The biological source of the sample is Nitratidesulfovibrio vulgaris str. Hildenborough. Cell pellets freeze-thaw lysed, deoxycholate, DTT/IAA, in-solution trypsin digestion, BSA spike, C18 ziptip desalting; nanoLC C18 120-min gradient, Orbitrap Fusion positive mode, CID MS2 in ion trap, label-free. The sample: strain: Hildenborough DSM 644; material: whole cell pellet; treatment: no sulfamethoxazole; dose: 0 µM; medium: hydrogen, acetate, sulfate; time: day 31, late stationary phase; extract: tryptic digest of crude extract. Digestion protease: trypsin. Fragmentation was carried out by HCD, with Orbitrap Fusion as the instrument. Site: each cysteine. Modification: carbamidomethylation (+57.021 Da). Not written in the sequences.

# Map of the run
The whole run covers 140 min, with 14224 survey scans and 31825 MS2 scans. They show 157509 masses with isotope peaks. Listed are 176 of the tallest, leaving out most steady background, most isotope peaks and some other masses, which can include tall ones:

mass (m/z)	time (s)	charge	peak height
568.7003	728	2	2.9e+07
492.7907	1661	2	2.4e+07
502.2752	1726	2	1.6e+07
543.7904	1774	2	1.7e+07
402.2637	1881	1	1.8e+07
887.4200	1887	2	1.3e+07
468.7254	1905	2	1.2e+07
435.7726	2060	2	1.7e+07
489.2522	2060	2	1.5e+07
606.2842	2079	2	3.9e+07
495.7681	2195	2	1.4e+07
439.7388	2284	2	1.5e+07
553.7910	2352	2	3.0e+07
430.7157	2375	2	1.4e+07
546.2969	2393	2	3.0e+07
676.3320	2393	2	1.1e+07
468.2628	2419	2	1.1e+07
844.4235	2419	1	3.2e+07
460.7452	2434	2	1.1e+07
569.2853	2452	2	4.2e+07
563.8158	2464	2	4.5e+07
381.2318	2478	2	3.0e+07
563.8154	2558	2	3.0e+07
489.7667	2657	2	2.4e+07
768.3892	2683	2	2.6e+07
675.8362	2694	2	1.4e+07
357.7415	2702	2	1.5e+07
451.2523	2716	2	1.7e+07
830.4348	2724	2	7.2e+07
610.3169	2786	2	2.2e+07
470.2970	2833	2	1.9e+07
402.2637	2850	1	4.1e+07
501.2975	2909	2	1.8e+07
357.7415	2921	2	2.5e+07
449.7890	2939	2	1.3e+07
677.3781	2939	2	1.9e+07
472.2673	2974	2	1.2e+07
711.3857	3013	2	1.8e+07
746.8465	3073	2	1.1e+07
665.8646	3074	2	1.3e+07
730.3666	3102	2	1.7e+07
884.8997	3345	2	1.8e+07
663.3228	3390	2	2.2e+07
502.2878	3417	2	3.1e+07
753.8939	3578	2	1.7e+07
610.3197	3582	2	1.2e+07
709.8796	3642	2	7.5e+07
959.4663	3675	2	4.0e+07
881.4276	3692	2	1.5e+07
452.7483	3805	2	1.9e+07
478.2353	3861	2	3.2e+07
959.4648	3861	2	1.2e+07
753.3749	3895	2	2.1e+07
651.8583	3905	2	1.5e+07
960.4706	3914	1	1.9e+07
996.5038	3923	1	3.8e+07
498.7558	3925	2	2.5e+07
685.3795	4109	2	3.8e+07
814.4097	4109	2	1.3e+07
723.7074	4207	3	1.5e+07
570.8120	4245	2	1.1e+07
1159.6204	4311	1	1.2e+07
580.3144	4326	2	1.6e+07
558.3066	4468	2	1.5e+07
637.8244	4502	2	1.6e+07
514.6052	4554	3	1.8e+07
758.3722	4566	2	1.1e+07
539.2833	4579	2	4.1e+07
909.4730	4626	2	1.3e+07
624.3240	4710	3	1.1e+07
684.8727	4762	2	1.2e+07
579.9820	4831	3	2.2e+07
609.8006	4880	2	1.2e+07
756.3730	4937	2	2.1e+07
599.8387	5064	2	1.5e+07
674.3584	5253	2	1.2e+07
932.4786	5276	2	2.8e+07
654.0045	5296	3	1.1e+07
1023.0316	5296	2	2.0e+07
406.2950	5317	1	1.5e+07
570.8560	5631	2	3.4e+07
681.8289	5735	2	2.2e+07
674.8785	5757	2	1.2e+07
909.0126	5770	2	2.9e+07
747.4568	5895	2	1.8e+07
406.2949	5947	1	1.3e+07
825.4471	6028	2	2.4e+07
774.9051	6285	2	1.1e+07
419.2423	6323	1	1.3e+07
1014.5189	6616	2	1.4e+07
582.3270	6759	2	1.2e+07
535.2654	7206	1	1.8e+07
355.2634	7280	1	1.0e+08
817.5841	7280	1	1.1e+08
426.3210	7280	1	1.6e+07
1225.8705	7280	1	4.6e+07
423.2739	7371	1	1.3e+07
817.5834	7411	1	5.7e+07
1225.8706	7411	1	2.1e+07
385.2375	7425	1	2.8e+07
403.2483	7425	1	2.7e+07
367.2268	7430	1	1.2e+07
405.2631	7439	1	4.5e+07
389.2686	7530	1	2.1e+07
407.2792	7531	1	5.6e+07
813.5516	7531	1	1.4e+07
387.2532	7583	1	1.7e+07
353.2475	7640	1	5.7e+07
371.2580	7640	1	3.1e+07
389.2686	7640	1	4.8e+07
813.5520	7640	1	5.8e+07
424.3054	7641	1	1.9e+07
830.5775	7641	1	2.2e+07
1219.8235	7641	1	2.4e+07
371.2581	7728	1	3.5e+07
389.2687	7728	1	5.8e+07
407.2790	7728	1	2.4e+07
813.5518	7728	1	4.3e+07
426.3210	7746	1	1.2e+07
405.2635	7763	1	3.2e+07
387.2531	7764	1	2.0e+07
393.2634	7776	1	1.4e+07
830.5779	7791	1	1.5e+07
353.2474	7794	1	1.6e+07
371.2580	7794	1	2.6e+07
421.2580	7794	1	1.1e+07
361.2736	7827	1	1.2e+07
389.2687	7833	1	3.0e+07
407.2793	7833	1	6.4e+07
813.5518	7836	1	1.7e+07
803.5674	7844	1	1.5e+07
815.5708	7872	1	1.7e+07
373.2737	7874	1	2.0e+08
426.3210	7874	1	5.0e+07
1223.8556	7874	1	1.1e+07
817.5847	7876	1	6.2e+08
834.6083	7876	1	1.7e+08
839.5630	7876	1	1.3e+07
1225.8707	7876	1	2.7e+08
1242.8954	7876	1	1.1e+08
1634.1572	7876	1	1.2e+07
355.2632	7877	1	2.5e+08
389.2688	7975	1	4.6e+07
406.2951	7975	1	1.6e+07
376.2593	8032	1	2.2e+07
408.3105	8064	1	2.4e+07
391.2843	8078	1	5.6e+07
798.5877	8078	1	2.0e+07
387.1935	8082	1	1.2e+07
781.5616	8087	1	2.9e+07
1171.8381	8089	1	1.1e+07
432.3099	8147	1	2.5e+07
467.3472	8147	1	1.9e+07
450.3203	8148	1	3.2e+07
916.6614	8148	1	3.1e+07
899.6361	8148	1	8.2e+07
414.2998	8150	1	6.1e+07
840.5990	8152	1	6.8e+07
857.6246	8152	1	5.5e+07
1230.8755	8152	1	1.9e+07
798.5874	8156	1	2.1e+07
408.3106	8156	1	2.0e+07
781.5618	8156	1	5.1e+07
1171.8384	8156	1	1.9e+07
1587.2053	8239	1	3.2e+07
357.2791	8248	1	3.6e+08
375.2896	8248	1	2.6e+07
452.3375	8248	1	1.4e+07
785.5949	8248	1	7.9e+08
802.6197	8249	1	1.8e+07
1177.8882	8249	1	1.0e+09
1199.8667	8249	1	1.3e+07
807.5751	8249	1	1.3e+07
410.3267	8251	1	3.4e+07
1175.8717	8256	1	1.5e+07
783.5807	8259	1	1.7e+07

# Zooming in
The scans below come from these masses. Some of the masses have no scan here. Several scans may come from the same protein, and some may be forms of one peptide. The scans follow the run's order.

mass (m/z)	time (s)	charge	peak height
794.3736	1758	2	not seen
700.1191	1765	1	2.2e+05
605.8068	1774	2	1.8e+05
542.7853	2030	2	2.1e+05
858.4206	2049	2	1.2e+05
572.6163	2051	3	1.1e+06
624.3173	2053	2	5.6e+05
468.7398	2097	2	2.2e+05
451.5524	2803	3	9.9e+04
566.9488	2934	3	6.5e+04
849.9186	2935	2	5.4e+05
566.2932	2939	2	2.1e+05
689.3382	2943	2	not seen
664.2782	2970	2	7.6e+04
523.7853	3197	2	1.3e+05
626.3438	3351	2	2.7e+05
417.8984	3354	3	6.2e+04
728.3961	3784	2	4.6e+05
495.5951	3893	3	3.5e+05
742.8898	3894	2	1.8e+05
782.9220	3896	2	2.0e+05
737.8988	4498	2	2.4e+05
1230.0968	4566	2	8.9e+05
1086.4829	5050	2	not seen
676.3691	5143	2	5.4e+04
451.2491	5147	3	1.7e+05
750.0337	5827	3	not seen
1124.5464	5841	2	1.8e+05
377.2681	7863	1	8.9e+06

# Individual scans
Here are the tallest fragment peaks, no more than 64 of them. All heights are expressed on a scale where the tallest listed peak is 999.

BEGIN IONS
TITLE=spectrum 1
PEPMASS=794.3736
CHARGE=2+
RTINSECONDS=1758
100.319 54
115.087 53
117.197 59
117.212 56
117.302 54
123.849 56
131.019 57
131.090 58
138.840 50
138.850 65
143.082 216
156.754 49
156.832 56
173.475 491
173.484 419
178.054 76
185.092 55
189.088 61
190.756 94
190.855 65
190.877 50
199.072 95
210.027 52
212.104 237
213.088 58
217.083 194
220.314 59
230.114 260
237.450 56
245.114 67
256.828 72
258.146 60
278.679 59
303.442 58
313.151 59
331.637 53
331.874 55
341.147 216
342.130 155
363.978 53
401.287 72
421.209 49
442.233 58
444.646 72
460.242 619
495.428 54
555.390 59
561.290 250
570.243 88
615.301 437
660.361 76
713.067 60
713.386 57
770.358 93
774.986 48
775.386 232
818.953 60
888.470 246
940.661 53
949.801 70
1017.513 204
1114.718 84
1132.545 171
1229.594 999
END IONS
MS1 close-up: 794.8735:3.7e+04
Peak identities: 460.242 y4, 561.290 y5 +T, 660.361 y6 +V, 775.386 y7 +D, 888.470 y8 +I, 1017.513 y9 +E, 1132.545 y10 +D, 1229.594 y11 +P, 615.301 y11^2, 143.082 b2 +AA, 230.114 b3 +S, 245.114 y2-NH3, 442.233 y4-H2O, 212.104 b3-H2O, 341.147 b4-H2O, 115.087 a2, 185.092 internal PD-CO, 189.088 internal SE-CO, 199.072 internal SE-H2O, 213.088 internal PD, 217.083 internal SE, 342.130 internal EPD, 570.243 internal PDEID
Peptide: AASEPDEIDVTPTDK (prob. 99%)
From: Sec-independent protein translocase protein TatA (tatA, Q72CB6)

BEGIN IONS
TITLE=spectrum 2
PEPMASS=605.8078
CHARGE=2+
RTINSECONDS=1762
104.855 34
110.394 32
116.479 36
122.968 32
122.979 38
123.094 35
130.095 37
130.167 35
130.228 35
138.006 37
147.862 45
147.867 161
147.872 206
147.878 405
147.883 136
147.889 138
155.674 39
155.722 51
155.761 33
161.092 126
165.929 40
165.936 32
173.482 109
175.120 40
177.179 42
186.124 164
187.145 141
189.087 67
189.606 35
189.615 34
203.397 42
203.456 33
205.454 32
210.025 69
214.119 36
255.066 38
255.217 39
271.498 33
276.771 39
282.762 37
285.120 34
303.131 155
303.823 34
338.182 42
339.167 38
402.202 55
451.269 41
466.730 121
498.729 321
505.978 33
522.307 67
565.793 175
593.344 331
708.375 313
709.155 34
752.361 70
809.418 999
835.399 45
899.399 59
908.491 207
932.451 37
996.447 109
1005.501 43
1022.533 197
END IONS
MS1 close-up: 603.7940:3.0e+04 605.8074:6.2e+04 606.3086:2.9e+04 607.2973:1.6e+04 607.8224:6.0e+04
Peak identities: 175.120 y1 +R, 338.182 y2 +Y, 451.269 y3 +I, 522.307 y4 +A, 593.344 y5 +A, 708.375 y6 +D, 809.418 y7 +T, 908.491 y8 +V, 1022.533 y9 +N, 189.087 b2 +TS, 303.131 b3 +N, 402.202 b4 +V, 1005.501 y9-NH3, 285.120 b3-H2O, 161.092 a2, 186.124 internal NV-CO, 214.119 internal NV
Peptide: TSNVTDAAIYR (prob. 99%)
From: Transcriptional regulator, TetR family (DVU_0629, Q72EE9)

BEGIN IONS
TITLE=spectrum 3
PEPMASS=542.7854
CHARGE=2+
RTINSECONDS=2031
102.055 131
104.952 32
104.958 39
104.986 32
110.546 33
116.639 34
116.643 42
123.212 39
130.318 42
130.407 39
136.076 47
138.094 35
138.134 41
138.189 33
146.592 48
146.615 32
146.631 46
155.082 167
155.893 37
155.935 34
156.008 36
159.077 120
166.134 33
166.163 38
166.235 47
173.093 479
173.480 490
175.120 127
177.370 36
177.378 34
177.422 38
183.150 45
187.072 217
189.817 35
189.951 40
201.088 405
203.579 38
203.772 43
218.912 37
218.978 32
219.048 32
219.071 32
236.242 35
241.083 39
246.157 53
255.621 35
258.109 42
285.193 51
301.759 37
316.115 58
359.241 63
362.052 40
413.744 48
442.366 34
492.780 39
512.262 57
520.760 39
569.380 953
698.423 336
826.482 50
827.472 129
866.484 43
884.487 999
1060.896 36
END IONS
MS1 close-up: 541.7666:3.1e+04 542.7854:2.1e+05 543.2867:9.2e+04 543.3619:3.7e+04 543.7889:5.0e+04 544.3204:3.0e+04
Peak identities: 175.120 y1 +R, 246.157 y2 +A, 359.241 y3 +L, 569.380 y5 +PL, 285.193 y5^2, 698.423 y6 +E, 827.472 y7 +E, 884.487 y8 +G, 201.088 b2 +AE, 258.109 b3 +G, 866.484 y8-H2O, 173.093 a2, 159.077 internal EG-CO, 187.072 internal EG, 316.115 internal EGE, 102.055 immonium E
Peptide: AEGEEPLLAR (prob. 99%)
From: Hydrogenase, putative (DVU_2400, Q729F1)

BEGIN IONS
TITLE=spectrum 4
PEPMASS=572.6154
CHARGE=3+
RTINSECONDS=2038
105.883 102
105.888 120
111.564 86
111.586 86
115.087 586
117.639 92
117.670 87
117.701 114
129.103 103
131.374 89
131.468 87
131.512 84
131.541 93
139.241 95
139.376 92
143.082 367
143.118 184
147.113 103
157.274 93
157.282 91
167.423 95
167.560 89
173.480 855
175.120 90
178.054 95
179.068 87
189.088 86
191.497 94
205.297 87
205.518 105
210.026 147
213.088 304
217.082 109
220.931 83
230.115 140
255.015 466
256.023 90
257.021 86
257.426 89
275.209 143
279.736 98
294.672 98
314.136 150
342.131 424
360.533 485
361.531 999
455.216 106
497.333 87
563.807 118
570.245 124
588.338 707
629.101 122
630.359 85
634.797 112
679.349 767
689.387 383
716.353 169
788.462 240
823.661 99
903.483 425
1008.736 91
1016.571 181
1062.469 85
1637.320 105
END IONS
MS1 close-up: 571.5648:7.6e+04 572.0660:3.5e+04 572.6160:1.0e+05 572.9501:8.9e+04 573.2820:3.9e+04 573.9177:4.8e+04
Against scan 1, this peptide measures about 128.09 Da heavier. Shared peaks include that scan's b2 and b3. Shifted by that mass: that scan's y4 to 588.338 (y5 here), y5 to 689.387 (y6 here), y6 to 788.462 (y7 here), y7 to 903.483 (y8 here), y8 to 1016.571 (y9 here).
Peak identities: 147.113 y1 +K, 275.209 y2 +K, 588.338 y5 +PTD, 294.672 y5^2, 689.387 y6 +T, 788.462 y7 +V, 903.483 y8 +D, 1016.571 y9 +I, 679.349 y12^2 +PDE, 143.082 b2 +AA, 230.115 b3 +S, 129.103 y1-H2O, 115.087 a2, 314.136 internal SEP, 342.131 internal EPD, 455.216 internal PDEI, 570.245 internal PDEID
Peptide: AASEPDEIDVTPTDKK (prob. 99%)
From: Sec-independent protein translocase protein TatA (tatA, Q72CB6)

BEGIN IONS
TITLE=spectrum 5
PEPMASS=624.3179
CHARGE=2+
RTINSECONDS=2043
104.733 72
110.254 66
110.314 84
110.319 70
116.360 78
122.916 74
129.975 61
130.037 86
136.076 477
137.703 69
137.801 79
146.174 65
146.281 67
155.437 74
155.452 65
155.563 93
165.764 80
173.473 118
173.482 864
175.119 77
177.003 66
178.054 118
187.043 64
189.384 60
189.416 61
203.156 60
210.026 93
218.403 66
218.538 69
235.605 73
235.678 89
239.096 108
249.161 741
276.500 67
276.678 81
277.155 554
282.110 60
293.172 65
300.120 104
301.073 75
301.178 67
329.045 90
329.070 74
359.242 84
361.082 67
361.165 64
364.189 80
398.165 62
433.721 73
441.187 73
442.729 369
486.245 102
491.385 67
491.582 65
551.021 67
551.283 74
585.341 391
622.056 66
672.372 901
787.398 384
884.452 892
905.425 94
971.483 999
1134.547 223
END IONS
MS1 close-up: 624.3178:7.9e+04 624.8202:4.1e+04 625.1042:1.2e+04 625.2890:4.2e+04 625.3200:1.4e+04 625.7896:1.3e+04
Peak identities: 175.119 y1 +R, 359.242 y3 +LA, 585.341 y5 +PE, 293.172 y5^2, 672.372 y6 +S, 787.398 y7 +D, 884.452 y8 +P, 442.729 y8^2, 971.483 y9 +S, 486.245 y9^2, 1134.547 y10 +Y, 277.155 b2 +IY, 364.189 b3 +S, 433.721 y8-H2O^2, 249.161 a2, 282.110 internal SPD-H2O, 300.120 internal SPD, 136.076 immonium Y
Peptide: IYSPDSPELAR (prob. 99%)
From: Transcriptional regulator, TetR family (DVU_0629, Q72EE9)

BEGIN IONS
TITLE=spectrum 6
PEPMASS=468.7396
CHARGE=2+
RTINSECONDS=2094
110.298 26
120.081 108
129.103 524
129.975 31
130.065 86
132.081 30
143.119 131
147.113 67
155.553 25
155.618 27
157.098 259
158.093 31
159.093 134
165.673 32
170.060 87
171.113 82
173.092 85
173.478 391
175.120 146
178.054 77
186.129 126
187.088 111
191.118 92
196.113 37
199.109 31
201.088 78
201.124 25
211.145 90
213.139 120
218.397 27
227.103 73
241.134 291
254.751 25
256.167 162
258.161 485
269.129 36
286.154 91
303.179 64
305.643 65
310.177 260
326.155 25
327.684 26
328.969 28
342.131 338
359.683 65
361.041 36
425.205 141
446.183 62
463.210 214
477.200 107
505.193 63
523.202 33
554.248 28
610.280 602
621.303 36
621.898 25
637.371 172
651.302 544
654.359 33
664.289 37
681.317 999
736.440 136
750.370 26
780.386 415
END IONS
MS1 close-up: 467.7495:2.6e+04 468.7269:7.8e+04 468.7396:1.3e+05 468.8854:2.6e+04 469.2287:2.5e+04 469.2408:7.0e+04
Peak identities: 175.120 y1 +R, 303.179 y2 +Q, 463.210 y3 +C, 610.280 y4 +F, 305.643 y4^2, 681.317 y5 +A, 780.386 y6 +V, 157.098 b2 +GV, 256.167 b3 +V, 158.093 y1-NH3, 286.154 y2-NH3, 446.183 y3-NH3, 664.289 y5-NH3, 129.103 a2, 143.119 internal VA-CO, 171.113 internal VA, 120.081 immonium F
Peptide: GVVAFCQR (prob. 99%)
From: Transcriptional regulator, TetR family (DVU_0629, Q72EE9)
Probably mixed in: WVPEDYK, charge 2, m/z 468.73; its peaks: 147.113 y1, 310.177 y2, 425.205 y3, 554.248 y4, 651.302 y5, 750.370 y6

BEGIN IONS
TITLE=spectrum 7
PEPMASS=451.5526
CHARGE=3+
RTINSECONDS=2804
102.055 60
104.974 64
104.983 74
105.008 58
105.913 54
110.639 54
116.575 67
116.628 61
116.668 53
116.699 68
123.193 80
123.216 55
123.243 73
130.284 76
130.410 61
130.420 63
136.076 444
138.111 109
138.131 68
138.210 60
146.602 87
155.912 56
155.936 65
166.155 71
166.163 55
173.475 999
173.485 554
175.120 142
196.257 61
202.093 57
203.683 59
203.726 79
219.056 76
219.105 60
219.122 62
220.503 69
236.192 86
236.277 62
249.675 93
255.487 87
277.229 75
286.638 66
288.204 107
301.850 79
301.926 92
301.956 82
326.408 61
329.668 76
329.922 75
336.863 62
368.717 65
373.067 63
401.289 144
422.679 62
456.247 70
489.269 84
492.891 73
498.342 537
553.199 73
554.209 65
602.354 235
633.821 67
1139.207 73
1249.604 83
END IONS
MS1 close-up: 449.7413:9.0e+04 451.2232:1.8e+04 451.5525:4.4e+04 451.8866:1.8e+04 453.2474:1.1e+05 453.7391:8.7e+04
Peak identities: -
Peptide: not identified

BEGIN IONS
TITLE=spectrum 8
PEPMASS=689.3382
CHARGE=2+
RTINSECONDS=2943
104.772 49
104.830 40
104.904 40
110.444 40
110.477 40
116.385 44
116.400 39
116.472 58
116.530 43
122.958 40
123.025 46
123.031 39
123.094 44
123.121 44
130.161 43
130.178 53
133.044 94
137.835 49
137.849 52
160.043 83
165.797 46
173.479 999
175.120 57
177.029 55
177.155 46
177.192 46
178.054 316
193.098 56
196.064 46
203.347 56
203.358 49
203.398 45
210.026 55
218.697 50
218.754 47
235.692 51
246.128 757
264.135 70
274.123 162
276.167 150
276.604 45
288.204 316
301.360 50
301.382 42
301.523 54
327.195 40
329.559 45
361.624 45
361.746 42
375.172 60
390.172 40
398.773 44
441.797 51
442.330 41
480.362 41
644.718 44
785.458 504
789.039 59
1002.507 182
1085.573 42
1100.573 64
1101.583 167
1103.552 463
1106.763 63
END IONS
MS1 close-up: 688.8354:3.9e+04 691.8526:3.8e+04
Peak identities: 175.120 y1 +R, 288.204 y2 +I, 785.458 y7, 1002.507 y9 +GC, 1103.552 y10 +T, 274.123 b2 +CI, 375.172 b3 +T, 133.044 a1, 246.128 a2
Peptide: CITGCPVSVDIR via the M+1 peak (prob. 70%)
From: Hydrogenase, putative (DVU_2400, Q729F1), if the peptide is right

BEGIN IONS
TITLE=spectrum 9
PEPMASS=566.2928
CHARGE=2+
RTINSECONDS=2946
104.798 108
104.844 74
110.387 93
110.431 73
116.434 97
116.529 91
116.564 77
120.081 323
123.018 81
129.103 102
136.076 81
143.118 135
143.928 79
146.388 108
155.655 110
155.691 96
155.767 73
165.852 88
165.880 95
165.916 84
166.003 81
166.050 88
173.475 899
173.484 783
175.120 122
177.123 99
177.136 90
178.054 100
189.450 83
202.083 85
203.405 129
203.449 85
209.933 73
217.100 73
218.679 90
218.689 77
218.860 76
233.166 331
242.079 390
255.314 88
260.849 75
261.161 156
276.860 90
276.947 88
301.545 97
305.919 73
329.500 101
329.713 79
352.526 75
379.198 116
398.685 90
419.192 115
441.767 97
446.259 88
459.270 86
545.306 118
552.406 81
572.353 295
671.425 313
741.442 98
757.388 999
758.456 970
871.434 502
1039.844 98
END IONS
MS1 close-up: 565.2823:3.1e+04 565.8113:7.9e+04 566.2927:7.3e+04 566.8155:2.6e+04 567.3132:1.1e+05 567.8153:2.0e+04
Peak identities: 175.120 y1 +R, 545.306 y4 +ELQ, 757.388 y6 +PD, 379.198 y6^2, 871.434 y7 +N, 261.161 b2 +LF, 233.166 a2, 120.081 immonium F
Peptide: LFNPDELQR (prob. 95%)
From: histidine kinase (zraS, Q725P2)

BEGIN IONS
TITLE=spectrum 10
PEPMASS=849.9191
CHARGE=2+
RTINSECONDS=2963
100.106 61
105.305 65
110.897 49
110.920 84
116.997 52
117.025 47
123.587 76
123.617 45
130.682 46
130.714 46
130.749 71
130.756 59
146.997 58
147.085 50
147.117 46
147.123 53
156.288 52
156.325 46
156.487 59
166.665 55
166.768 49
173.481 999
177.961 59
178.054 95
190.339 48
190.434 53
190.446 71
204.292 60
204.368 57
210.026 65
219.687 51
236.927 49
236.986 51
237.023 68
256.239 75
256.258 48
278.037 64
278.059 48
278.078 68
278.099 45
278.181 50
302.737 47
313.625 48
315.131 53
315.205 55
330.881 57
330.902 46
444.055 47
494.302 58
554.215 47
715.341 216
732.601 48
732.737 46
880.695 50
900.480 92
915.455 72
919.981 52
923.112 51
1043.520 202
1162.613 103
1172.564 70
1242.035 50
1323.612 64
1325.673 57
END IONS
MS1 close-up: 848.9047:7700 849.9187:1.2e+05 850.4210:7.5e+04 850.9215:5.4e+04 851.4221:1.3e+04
Peak identities: 715.341 y7, 915.455 y9 +SL, 1043.520 y11 +GA, 1172.564 y12 +E, 315.131 b3 +GQE
Peptide: GQEVLEGASLPEAGADR (prob. 85%)
From: Hydrogenase, putative (DVU_2400, Q729F1)

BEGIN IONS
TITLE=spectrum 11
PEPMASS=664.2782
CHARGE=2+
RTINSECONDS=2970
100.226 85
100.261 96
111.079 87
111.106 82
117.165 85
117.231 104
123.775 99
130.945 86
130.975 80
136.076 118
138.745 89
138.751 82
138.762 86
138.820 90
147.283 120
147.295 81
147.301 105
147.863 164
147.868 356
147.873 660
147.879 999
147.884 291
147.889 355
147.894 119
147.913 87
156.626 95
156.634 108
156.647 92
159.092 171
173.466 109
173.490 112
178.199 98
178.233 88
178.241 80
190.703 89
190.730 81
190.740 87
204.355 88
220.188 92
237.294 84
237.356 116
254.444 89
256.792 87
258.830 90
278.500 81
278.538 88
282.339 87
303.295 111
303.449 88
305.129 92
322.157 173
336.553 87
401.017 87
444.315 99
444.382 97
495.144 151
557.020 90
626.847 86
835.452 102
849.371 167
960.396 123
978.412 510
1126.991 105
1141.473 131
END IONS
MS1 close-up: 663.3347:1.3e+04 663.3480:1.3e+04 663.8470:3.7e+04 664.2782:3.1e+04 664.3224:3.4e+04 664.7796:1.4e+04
Peak identities: -
Peptide: none found

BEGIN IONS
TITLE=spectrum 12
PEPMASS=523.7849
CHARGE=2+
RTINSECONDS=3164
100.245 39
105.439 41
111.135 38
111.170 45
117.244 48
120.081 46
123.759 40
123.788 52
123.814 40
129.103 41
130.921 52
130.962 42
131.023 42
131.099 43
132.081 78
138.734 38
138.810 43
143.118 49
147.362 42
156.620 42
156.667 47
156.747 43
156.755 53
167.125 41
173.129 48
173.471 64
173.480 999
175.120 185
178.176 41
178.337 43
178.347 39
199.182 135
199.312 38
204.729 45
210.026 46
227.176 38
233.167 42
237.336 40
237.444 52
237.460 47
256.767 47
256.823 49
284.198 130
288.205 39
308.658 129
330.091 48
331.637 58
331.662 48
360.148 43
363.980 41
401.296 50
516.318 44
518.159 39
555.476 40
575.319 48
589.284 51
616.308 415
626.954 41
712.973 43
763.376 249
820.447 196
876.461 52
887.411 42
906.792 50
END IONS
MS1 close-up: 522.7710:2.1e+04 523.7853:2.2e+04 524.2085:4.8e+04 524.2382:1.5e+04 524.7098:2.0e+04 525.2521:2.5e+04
Peak identities: 175.120 y1 +R, 616.308 y5, 308.658 y5^2, 763.376 y6 +F, 876.461 y7 +I, 284.198 b3 +GII, 143.118 a2, 120.081 immonium F
Peptide: GIIFPQSER (prob. 98%)
From: Hydrogenase, putative (DVU_2400, Q729F1)

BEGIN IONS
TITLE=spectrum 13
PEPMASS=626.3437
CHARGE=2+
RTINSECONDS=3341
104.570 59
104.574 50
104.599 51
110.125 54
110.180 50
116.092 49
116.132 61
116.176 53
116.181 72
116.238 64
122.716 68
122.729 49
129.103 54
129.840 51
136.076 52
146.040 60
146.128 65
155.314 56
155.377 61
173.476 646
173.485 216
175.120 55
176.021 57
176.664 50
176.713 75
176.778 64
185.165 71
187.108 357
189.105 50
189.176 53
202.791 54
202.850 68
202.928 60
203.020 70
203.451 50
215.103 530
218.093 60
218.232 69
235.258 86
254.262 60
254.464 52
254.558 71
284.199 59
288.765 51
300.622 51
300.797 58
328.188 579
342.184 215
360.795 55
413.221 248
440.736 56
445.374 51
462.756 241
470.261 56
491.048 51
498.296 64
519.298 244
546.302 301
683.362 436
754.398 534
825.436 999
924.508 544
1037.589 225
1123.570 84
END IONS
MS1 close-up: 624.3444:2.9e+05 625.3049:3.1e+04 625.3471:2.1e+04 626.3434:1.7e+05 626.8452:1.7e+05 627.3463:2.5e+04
Peak identities: 175.120 y1 +R, 546.302 y5, 683.362 y6 +H, 342.184 y6^2, 754.398 y7 +A, 825.436 y8 +A, 413.221 y8^2, 924.508 y9 +V, 462.756 y9^2, 1037.589 y10 +L, 519.298 y10^2, 215.103 b2 +DV, 328.188 b3 +L, 498.296 b5 +VA, 187.108 a2, 284.199 internal LVA
Peptide: DVLVAAHGNSLR (prob. 99%)
From: 2,3-bisphosphoglycerate-dependent phosphoglycerate mutase (gpmA, Q727C0)

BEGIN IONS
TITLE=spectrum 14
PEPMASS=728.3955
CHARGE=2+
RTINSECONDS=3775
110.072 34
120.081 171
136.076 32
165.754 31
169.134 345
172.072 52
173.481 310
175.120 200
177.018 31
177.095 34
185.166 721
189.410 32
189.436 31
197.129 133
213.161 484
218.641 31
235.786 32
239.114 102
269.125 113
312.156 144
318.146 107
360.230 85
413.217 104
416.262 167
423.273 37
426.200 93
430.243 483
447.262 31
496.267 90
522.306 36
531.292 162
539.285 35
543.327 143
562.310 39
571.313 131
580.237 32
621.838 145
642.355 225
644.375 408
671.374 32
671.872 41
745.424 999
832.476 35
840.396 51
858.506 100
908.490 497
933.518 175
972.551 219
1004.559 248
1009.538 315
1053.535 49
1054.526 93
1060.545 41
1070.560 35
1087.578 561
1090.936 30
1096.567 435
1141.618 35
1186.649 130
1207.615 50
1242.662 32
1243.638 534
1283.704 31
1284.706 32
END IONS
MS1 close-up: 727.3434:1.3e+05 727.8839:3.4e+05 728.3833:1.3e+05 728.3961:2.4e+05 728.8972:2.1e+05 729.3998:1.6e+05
Peak identities: 175.120 y1 +R, 430.243 y4 +PSA, 543.327 y5 +I, 644.375 y6 +T, 745.424 y7 +T, 908.490 y8 +Y, 1009.538 y9 +T, 1096.567 y10 +S, 1243.638 y11 +F, 213.161 b2 +VI, 360.230 b3 +F, 447.262 b4 +S, 413.217 y4-NH3, 496.267 y9-H2O^2, 185.166 a2, 120.081 immonium F, 136.076 immonium Y
Peptide: VIFSTYTTIPSAR (prob. 99%)
From: Transcriptional regulator, TetR family (DVU_0629, Q72EE9)
Probably mixed in: GNPVDNLTIDQLR, charge 2, m/z 727.88; its peaks: 172.072 b2, 269.125 b3, 416.262 y3, 531.292 y4, 858.506 y7, 972.551 y8, 1087.578 y9, 1186.649 y10, 1283.704 y11

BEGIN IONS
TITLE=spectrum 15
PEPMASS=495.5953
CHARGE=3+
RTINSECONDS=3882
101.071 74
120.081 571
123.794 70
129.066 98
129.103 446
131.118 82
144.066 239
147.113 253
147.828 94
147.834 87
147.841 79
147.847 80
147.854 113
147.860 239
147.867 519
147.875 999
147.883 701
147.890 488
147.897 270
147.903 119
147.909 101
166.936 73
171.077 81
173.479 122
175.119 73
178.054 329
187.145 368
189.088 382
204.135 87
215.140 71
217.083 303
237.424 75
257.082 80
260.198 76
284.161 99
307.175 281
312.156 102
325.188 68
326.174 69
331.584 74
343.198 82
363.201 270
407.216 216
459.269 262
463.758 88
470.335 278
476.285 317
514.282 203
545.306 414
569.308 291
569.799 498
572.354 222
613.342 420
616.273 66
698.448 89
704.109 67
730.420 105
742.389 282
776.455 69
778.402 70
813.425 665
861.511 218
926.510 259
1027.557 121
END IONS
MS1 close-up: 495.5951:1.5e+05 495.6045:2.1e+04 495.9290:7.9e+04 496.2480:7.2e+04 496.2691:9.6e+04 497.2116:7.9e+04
Peak identities: 175.119 y1 +R, 363.201 y3 +ST, 476.285 y4 +I, 613.342 y5 +H, 307.175 y5^2, 742.389 y6 +E, 813.425 y7 +A, 407.216 y7^2, 926.510 y8 +I, 463.758 y8^2, 1027.557 y9 +T, 514.282 y9^2, 217.083 b2 +DT, 569.308 y10-H2O^2, 569.799 y10-NH3^2, 312.156 b3-H2O, 189.088 a2, 325.188 internal TIQ-H2O, 343.198 internal TIQ, 101.071 immonium Q
Peptide: DTIQTIAEHISTR (prob. 99%)
From: Membrane protein, putative (DVU_3296, Q725X8)

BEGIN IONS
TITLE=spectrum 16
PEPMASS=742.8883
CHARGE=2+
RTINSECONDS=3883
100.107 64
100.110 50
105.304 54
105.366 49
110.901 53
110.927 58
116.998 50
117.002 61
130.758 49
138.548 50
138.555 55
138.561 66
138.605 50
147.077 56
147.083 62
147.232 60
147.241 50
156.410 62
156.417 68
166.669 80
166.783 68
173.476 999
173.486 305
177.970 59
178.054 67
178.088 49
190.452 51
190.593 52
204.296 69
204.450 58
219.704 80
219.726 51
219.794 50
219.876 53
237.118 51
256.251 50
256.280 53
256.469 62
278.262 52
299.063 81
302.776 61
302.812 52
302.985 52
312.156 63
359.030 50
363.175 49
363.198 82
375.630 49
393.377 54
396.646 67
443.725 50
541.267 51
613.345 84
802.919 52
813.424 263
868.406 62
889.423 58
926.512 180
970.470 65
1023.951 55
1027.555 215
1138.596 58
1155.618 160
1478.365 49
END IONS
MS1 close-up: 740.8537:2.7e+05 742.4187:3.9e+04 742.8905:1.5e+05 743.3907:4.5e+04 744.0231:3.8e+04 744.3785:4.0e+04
The same neutral mass as scan 15, at another charge and at about the same time. Recurring here: scan 15's y3, y5, y7, y8 and y9.
Peak identities: 363.198 y3 +STR, 613.345 y5 +HI, 813.424 y7 +AE, 926.512 y8 +I, 1027.555 y9 +T, 1155.618 y10 +Q, 1138.596 y10-NH3, 312.156 b3-H2O, 541.267 b5-H2O
Peptide: DTIQTIAEHISTR (prob. 99%)
From: Membrane protein, putative (DVU_3296, Q725X8)

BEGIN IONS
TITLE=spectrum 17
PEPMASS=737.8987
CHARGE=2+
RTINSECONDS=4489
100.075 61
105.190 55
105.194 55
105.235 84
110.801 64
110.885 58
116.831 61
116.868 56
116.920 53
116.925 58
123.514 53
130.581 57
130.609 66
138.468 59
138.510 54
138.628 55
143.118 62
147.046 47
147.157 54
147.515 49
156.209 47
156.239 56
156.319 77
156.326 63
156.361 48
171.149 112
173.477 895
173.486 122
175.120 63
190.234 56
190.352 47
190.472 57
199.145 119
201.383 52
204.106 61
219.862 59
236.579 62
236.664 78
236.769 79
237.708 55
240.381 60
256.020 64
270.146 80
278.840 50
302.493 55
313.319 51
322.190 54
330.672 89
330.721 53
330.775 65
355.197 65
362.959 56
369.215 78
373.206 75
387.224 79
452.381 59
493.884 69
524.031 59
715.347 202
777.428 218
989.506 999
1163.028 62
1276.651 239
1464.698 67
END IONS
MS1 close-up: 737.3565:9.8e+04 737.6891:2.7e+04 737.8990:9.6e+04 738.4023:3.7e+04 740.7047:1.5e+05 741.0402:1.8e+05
Peak identities: 175.120 y1 +R, 777.428 y7, 989.506 y9 +PD, 1276.651 y12 +SSL, 199.145 b2 +VV, 373.206 b4 +SS, 355.197 b4-H2O, 171.149 a2, 387.224 internal VSSL
Peptide: VVSSLPDGLVAFDR (prob. 90%)
From: histidine kinase (zraS, Q725P2)

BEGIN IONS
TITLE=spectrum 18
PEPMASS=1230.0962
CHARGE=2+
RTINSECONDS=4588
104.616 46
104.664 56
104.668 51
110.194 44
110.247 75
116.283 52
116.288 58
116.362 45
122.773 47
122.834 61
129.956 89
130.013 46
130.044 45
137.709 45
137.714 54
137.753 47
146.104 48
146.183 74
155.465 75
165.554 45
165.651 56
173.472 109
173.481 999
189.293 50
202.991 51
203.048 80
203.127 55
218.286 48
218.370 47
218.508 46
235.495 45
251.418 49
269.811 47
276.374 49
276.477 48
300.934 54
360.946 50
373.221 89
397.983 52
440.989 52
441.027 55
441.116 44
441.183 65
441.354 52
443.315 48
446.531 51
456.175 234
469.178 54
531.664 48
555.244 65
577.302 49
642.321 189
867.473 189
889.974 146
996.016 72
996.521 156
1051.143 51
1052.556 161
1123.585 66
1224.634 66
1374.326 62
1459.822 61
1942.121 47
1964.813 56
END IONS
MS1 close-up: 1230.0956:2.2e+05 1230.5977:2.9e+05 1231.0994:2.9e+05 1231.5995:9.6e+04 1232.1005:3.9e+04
Peak identities: -
Peptide: no reliable match

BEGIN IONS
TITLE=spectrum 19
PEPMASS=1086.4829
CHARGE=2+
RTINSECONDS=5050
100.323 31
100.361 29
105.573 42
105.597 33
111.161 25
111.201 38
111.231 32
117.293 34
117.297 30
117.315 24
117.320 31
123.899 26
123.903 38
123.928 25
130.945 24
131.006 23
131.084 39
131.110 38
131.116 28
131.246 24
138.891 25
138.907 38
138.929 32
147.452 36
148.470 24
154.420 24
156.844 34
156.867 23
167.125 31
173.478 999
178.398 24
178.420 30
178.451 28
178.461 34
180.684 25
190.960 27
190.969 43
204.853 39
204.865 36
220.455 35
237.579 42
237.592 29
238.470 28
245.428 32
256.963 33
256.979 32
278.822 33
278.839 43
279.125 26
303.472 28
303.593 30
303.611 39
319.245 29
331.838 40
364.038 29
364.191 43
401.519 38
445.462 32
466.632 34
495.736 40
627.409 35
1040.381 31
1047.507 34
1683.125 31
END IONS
Peak identities: -
Peptide: none found

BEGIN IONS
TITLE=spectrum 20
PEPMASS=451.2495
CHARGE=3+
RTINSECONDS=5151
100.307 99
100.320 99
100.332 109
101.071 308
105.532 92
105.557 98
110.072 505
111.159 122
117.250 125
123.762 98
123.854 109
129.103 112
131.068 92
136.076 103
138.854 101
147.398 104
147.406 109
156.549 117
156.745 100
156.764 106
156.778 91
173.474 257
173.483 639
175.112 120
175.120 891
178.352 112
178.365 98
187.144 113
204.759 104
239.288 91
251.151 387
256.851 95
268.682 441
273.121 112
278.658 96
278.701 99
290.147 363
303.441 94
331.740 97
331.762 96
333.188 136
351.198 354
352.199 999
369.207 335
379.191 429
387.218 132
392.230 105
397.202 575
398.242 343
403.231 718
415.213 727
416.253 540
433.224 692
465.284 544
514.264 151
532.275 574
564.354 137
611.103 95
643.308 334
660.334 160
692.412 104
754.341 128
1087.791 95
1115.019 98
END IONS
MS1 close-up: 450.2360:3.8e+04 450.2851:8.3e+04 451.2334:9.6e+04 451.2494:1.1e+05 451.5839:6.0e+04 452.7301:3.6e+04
Peak identities: 175.120 y1 +R, 290.147 y2 +D, 403.231 y3 +L, 532.275 y4 +E, 660.334 y5 +Q, 352.199 b3 +TLH, 465.284 b4 +L, 564.354 b5 +V, 692.412 b6 +Q, 273.121 y2-NH3, 514.264 y4-H2O, 643.308 y5-NH3, 187.144 a2, 101.071 immonium Q, 110.072 immonium H
Peptide: TLHLVQQELDR (prob. 99%)
From: 2,3-bisphosphoglycerate-dependent phosphoglycerate mutase (gpmA, Q727C0)

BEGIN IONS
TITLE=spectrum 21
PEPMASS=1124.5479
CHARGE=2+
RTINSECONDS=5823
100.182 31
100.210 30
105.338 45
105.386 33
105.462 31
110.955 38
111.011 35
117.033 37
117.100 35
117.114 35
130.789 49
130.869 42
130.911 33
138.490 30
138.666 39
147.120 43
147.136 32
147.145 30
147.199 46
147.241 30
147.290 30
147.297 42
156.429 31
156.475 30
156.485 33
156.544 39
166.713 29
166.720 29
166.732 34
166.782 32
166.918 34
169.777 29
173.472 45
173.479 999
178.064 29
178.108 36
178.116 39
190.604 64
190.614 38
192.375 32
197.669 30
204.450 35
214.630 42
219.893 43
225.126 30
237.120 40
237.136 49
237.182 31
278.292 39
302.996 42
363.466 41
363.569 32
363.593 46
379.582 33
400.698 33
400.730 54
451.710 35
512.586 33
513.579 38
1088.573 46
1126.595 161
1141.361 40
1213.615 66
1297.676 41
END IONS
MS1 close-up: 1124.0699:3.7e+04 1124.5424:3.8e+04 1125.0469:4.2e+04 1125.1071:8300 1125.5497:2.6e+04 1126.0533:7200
Peak identities: 1126.595 y12, 1213.615 y13 +S
Peptide: FTGWTDVDLSPAGEAEALAAAR (prob. 60%)
From: 2,3-bisphosphoglycerate-dependent phosphoglycerate mutase (gpmA, Q727C0), if the peptide is right

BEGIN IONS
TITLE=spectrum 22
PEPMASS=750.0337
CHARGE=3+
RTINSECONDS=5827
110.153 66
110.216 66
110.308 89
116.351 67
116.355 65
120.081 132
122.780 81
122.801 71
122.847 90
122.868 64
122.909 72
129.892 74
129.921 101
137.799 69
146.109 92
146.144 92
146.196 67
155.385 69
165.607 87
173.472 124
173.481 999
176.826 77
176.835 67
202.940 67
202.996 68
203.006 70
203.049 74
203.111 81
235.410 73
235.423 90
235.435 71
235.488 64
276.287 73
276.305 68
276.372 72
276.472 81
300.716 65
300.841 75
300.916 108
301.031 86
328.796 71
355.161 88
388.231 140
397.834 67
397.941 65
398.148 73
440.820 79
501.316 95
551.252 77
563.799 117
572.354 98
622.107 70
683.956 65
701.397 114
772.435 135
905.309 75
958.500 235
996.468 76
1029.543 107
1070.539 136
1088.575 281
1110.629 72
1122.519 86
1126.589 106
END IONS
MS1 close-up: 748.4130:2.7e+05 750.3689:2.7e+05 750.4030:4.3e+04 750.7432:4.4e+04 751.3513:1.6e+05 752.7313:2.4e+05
Peak identities: 388.231 y4, 501.316 y5 +L, 572.354 y6 +A, 701.397 y7 +E, 772.435 y8 +A, 958.500 y10 +GE, 1029.543 y11 +A, 1126.589 y12 +P, 563.799 y12^2, 1122.519 b10, 355.161 internal PAGE, 120.081 immonium F
Peptide: FTGWTDVDLSPAGEAEALAAAR (prob. 90%)
From: 2,3-bisphosphoglycerate-dependent phosphoglycerate mutase (gpmA, Q727C0)

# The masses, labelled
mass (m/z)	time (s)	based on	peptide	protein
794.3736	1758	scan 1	AASEPDEIDVTPTDK	tatA
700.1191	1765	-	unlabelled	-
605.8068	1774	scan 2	TSNVTDAAIYR	Transcriptional regulator, TetR family (Q72EE9)
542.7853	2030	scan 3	AEGEEPLLAR	Hydrogenase, putative (Q729F1)
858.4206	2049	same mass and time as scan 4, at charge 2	AASEPDEIDVTPTDKK	tatA
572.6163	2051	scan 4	AASEPDEIDVTPTDKK	tatA
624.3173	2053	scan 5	IYSPDSPELAR	Transcriptional regulator, TetR family (Q72EE9)
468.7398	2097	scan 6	GVVAFCQR	Transcriptional regulator, TetR family (Q72EE9)
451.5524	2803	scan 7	unlabelled	-
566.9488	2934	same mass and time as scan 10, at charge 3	GQEVLEGASLPEAGADR	Hydrogenase, putative (Q729F1)
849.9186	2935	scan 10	GQEVLEGASLPEAGADR	Hydrogenase, putative (Q729F1)
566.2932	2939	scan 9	LFNPDELQR	zraS
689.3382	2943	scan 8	CITGCPVSVDIR via the M+1 peak (uncertain)	Hydrogenase, putative (Q729F1), if the peptide is right
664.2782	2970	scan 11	unlabelled	-
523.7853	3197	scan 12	GIIFPQSER	Hydrogenase, putative (Q729F1)
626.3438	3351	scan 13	DVLVAAHGNSLR	gpmA
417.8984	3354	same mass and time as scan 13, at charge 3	DVLVAAHGNSLR	gpmA
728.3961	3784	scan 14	VIFSTYTTIPSAR	Transcriptional regulator, TetR family (Q72EE9)
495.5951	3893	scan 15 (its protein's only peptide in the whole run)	DTIQTIAEHISTR	Membrane protein, putative (Q725X8) (rests on one peptide)
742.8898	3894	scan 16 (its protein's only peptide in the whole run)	DTIQTIAEHISTR	Membrane protein, putative (Q725X8) (rests on one peptide)
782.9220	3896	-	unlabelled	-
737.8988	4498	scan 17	VVSSLPDGLVAFDR	zraS
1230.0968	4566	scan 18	unlabelled	-
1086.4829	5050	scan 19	unlabelled	-
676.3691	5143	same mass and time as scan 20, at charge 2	TLHLVQQELDR	gpmA
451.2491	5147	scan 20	TLHLVQQELDR	gpmA
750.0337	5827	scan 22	FTGWTDVDLSPAGEAEALAAAR	gpmA
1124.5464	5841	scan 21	FTGWTDVDLSPAGEAEALAAAR (uncertain)	gpmA, if the peptide is right
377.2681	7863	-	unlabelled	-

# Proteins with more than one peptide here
- Scans 1 and 4: 2 peptides of Sec-independent protein translocase protein TatA (tatA, Q72CB6). These scans cover residues 42-57 of its 65 residues.
- Scans 2, 5, 6 and 14: 4 peptides of Transcriptional regulator, TetR family (DVU_0629, Q72EE9). These scans cover residues 32-42, 100-112 and 164-182 of its 186 residues.
- Scans 3, 10 and 12: 3 peptides of Hydrogenase, putative (DVU_2400, Q729F1). These scans cover residues 42-51, 58-66 and 181-197 of its 360 residues. Scan 8 may belong here too.
- Scans 9 and 17: 2 peptides of histidine kinase (zraS, Q725P2). These scans cover residues 115-123 and 307-320 of its 679 residues.
- Scans 13, 20 and 22: 3 peptides of 2,3-bisphosphoglycerate-dependent phosphoglycerate mutase (gpmA, Q727C0). These scans cover residues 20-41, 64-74 and 176-187 of its 250 residues. Scan 21 may belong here too.